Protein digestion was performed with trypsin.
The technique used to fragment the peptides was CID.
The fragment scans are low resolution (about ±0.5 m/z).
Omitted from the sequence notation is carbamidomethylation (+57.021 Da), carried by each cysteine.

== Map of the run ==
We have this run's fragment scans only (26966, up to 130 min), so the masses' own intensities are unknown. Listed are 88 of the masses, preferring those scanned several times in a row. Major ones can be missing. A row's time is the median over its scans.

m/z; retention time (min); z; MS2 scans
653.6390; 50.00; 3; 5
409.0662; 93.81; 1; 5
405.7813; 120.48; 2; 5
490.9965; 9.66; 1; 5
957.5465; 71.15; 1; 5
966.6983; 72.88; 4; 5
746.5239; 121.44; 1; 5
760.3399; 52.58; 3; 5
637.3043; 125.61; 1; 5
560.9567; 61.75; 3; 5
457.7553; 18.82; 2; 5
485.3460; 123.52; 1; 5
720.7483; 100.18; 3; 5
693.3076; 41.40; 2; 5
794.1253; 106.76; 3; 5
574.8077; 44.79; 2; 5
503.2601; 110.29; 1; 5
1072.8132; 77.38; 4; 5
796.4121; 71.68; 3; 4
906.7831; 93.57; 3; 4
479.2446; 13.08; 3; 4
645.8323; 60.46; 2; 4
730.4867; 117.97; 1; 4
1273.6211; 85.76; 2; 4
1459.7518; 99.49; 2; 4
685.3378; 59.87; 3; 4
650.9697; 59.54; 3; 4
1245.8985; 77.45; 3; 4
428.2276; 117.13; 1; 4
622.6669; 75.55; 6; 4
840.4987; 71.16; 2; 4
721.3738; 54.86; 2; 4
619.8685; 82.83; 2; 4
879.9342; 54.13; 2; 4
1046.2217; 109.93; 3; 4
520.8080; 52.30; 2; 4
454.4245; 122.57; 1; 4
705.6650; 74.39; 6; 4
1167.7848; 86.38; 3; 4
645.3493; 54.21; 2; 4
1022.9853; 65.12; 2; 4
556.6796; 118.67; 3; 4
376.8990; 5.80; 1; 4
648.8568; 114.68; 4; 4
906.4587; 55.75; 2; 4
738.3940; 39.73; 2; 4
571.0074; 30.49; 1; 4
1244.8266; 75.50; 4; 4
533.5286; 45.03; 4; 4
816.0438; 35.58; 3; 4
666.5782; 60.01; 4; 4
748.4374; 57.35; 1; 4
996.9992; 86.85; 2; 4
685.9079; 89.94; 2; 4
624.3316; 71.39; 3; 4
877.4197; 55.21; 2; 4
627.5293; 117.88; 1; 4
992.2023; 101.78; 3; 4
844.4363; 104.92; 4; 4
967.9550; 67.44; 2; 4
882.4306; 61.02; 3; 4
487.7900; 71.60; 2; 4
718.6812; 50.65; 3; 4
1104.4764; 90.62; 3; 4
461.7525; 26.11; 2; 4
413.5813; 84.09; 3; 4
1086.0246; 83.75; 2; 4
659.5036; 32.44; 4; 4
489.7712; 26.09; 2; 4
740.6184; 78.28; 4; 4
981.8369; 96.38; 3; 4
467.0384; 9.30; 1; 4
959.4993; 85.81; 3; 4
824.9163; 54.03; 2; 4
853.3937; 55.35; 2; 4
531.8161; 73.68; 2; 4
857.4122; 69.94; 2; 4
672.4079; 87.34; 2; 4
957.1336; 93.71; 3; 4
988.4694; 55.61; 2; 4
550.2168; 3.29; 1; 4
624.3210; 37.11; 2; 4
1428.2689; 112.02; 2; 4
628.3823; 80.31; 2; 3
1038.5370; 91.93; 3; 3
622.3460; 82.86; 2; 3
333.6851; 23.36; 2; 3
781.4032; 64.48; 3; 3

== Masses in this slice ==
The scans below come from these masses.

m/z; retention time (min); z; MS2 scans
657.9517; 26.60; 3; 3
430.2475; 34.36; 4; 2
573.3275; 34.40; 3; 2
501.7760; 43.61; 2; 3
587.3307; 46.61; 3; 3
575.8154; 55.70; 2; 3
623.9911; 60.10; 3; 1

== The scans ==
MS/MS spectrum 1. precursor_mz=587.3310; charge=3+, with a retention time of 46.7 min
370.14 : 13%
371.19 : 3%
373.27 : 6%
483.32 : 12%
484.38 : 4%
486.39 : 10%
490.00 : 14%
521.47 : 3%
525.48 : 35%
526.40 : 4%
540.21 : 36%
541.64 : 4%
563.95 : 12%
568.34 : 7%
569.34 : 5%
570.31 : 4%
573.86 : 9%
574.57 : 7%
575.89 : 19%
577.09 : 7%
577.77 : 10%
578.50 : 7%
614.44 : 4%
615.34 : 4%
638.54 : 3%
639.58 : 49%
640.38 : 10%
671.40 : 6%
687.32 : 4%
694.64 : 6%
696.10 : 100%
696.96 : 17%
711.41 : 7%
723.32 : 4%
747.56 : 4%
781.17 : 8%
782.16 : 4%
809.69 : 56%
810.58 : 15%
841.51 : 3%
Identified fragments:
370.14  b4
371.19  b4 isotope
373.27  y3
483.32  b5
484.38  b5 isotope
486.39  y4
490.00  y8^2
525.48  y9^2
540.21  y14^3
563.95  y15^3
573.86  b11^2 or y10-H2O^2
614.44  y5
639.58  y11^2
671.40  y6
696.10  y12^2
711.41  b7
781.17  y13^2
809.69  y14^2
841.51  y7
Interpretation: AAGK[+42.0106]LLDAHK[+42.0106]GQLPTR (90%)

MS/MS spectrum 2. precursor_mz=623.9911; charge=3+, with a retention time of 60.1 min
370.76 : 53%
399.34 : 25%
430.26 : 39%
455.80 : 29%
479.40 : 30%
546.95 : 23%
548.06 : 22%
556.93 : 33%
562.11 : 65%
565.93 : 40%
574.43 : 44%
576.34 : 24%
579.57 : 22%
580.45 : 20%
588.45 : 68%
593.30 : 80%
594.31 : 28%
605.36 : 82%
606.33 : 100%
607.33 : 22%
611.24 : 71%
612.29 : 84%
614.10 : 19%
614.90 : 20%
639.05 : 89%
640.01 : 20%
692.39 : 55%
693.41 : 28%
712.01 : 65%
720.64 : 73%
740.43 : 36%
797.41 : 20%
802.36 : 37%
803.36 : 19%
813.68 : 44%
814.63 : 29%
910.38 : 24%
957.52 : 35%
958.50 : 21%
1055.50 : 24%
Identified fragments:
370.76  y7^2
399.34  y8^2
430.26  y4
562.11  y16^3
565.93  b11^2
576.34  b5-H2O
588.45  y12^2
614.10  b12^2
639.05  y13^2
720.64  y14^2
740.43  y7
797.41  y8
1055.50  b10-H2O
Interpretation: EGPFYTHLGAGPNVAAIR (90%)

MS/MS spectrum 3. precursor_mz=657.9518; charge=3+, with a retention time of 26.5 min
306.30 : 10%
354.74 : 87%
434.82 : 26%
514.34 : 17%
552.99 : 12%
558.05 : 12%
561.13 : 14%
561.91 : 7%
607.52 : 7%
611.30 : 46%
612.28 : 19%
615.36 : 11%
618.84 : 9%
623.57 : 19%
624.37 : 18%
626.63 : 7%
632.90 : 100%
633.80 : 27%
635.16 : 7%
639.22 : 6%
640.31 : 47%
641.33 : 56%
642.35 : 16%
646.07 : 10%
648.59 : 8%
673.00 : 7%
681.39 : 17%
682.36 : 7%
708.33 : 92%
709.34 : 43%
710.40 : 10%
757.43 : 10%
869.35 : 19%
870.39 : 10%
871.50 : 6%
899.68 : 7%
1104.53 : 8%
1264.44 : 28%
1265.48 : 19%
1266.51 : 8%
Identified fragments:
306.30  y5^2
354.74  y6^2
434.82  y7^2
514.34  y4
552.99  b10^2
611.30  y5
612.28  y5 isotope
632.90  b11^2
639.22  y16^3
646.07  y11^2
681.39  b12^2
708.33  y6
709.34  y6 isotope
899.68  b16^2
1104.53  b10
1264.44  b11
1265.48  b11 isotope
Interpretation: GMHVQEYGSDCPPPNQR (90%)

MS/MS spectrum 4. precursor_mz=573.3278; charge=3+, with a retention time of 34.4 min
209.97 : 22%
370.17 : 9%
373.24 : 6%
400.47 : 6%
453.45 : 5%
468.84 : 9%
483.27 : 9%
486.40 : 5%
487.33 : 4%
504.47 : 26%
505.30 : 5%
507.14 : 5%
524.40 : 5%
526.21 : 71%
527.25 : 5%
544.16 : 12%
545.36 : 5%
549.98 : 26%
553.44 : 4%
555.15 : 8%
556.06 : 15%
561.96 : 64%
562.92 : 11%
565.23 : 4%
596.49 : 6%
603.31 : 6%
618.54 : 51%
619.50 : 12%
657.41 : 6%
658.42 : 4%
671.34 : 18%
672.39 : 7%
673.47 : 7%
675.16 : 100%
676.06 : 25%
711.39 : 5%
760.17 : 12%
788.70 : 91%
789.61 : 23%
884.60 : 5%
Against scan 1, the neutral mass is about 42.01 Da lighter. Recurring here: that scan's b4, b5, b7, y3, y4 and y6. Moved by the same mass, divided by the ion's charge: scan 1's y8^2 to 468.84, y9^2 to 504.47, y11^2 to 618.54, y12^2 to 675.16, y13^2 to 760.17.
Identified fragments:
370.17  b4
373.24  y3
400.47  y7^2
468.84  y8^2
483.27  b5
486.40  y4
504.47  y9^2
524.40  b10^2
526.21  y14^3
549.98  y15^3
561.96  y10^2
596.49  b6
618.54  y11^2
671.34  y6
672.39  y6 isotope
675.16  y12^2
711.39  b7
760.17  y13^2
788.70  y14^2
Interpretation: AAGK[+42.0106]LLDAHKGQLPTR (99%)

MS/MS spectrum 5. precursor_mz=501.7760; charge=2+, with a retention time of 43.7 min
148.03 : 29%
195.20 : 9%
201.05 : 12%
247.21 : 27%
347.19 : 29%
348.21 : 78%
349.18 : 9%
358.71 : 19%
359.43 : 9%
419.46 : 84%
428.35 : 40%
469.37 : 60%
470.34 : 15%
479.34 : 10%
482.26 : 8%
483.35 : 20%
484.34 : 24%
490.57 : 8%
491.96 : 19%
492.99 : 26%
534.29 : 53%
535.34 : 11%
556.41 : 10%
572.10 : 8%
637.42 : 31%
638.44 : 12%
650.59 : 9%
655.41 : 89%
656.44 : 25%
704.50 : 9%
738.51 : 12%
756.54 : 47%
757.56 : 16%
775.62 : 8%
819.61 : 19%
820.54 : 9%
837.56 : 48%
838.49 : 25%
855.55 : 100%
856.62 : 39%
Identified fragments:
148.03  y1
247.21  y2
348.21  y3
428.35  b8^2
469.37  b4
470.34  b4 isotope
492.99  prec-H2O^2
534.29  y5
535.34  y5 isotope
556.41  b5
637.42  b6-H2O
638.44  b6-H2O isotope
655.41  b6
656.44  b6 isotope
704.50  y6
738.51  b7-H2O
756.54  b7
757.56  b7 isotope
775.62  y7
837.56  b8-H2O
855.55  b8
856.62  b8 isotope
Interpretation: NLAK[+42.0106]SVTVE (99%)

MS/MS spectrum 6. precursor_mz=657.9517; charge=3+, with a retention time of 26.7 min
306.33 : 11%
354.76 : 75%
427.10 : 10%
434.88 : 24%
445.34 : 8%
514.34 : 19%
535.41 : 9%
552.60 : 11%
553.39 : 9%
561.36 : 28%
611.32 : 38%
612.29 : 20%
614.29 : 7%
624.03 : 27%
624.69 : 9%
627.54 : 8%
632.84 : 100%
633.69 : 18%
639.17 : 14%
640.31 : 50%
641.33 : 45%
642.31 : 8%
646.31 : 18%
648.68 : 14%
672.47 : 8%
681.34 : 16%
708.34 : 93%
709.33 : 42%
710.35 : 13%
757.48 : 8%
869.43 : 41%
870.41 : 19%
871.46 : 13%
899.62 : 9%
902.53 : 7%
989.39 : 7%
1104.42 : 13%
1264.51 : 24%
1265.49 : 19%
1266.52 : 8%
Same precursor as scan 3 and at about the same time. Recurring here: that scan's b16^2, y4, y5, y5^2, y6, y6^2, y7^2 and y16^3.
Identified fragments:
306.33  y5^2
354.76  y6^2
434.88  y7^2
514.34  y4
552.60  b10^2
611.32  y5
612.29  y5 isotope
632.84  b11^2
639.17  y16^3
672.47  b12-H2O^2
681.34  b12^2
708.34  y6
709.33  y6 isotope
899.62  b16^2
902.53  b8
989.39  b9
1104.42  b10
1264.51  b11
1265.49  b11 isotope
Interpretation: GMHVQEYGSDCPPPNQR (99%)

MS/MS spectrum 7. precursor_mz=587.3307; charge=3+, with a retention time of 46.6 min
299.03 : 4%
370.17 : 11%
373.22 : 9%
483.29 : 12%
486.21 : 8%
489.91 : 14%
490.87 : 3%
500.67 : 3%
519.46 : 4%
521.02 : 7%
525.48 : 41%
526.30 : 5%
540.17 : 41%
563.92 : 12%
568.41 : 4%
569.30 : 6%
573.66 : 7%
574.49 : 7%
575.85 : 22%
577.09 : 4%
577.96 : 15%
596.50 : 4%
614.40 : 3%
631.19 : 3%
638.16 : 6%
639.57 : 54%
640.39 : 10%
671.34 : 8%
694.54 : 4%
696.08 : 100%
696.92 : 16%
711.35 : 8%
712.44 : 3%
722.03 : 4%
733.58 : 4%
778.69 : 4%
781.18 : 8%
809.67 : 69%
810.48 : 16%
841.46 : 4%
The same precursor as scan 1 and at about the same time. The peaks in common include that scan's y7, y8^2, y9^2, y11^2, y12^2, y14^2, y14^3 and y15^3.
Identified fragments:
370.17  b4
373.22  y3
483.29  b5
486.21  y4
489.91  y8^2
525.48  y9^2
540.17  y14^3
563.92  y15^3
614.40  y5
639.57  y11^2
671.34  y6
696.08  y12^2
711.35  b7
712.44  b7 isotope
809.67  y14^2
841.46  y7
Interpretation: AAGK[+42.0106]LLDAHK[+42.0106]GQLPTR (90%)

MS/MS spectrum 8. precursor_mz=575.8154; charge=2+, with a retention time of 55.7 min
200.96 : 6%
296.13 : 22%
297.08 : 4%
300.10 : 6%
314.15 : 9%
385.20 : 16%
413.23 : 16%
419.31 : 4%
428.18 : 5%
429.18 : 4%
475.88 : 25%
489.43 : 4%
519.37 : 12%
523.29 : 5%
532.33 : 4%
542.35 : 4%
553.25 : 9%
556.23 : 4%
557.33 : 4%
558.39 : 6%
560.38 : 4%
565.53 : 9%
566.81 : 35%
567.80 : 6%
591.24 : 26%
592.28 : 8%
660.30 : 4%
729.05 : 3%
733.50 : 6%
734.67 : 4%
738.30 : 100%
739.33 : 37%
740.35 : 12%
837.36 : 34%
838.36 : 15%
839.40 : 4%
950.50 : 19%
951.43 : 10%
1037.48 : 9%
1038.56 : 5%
Identified fragments:
385.20  a4
413.23  b4 or y3
519.37  y9^2
566.81  prec-H2O^2
738.30  y6
739.33  y6 isotope
1037.48  y9
1038.56  y9 isotope
Interpretation: LTPTLDPTHR (35%); else SLISGKRM[+15.9949]DK (35%)
Different peptides fit this precursor.

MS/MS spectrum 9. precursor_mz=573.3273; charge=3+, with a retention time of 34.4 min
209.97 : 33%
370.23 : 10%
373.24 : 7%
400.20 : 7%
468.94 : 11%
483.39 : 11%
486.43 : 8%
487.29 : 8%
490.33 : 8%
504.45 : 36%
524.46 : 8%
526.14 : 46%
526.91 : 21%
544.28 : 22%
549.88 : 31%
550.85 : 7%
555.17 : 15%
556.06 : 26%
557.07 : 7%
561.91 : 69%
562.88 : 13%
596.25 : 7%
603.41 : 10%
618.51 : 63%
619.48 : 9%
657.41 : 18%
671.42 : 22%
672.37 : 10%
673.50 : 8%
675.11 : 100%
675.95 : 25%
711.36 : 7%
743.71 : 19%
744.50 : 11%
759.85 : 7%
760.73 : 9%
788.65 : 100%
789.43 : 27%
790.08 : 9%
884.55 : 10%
Same precursor as scan 4 and at about the same time. The peaks in common include scan 4's y9^2, y10^2, y11^2, y12^2, y13^2, y14^2, y14^3 and y15^3.
Identified fragments:
370.23  b4
373.24  y3
400.20  y7^2
468.94  y8^2
483.39  b5
486.43  y4
504.45  y9^2
524.46  b10^2
526.14  y14^3
549.88  y15^3
561.91  y10^2
618.51  y11^2
671.42  y6
672.37  y6 isotope
675.11  y12^2
711.36  b7
759.85  y13^2
788.65  y14^2
Interpretation: AAGK[+42.0106]LLDAHKGQLPTR (99%)

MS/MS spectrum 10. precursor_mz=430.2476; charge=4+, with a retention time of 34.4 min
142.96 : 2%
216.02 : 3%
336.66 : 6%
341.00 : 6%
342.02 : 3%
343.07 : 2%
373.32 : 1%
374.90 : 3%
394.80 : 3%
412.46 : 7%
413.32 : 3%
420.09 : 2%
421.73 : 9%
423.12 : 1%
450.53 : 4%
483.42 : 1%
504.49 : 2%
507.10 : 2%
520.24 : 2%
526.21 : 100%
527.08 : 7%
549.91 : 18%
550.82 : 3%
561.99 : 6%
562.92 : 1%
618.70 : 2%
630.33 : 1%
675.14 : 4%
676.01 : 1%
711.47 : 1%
The same neutral mass as scan 4, at another charge and at about the same time. Recurring here: scan 4's y9^2, y10^2, y12^2, y14^3 and y15^3.
Identified fragments:
142.96  b2
504.49  y9^2
507.10  y13^3
526.21  y14^3
549.91  y15^3
561.99  y10^2
675.14  y12^2
Interpretation: AAGK[+42.0106]LLDAHKGQLPTR (90%); else [+42.0106]-AAGKLLDAHKGQLPTR (5%)
Too few site-determining ions to place the modification firmly.

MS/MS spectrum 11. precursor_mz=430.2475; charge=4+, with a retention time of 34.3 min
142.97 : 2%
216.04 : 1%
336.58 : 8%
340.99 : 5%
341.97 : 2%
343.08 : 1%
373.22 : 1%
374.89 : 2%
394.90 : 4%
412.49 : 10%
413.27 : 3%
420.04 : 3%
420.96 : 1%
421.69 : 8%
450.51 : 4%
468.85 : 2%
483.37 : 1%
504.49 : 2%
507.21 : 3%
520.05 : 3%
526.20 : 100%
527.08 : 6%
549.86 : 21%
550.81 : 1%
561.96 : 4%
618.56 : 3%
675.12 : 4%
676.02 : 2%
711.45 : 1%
Same precursor as scan 10 and at about the same time. Shared peaks include that scan's y9^2, y10^2, y12^2, y13^3, y14^3 and y15^3.
Identified fragments:
336.58  y9^3 or y6^2
412.49  y11^3
450.51  y12^3
504.49  y9^2
507.21  y13^3
526.20  y14^3
549.86  y15^3
561.96  y10^2
618.56  y11^2
675.12  y12^2
Interpretation: AAGK[+42.0106]LLDAHKGQLPTR (90%); else [+42.0106]-AAGKLLDAHKGQLPTR (5%)
Too few site-determining ions to place the modification firmly.

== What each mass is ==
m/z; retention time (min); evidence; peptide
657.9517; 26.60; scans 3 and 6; GMHVQEYGSDCPPPNQR
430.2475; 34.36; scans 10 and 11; AAGK[+42.0106]LLDAHKGQLPTR (site uncertain)
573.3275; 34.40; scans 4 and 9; AAGK[+42.0106]LLDAHKGQLPTR
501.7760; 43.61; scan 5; NLAK[+42.0106]SVTVE
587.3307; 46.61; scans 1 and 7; AAGK[+42.0106]LLDAHK[+42.0106]GQLPTR
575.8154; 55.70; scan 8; LTPTLDPTHR (only a guess)
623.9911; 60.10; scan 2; EGPFYTHLGAGPNVAAIR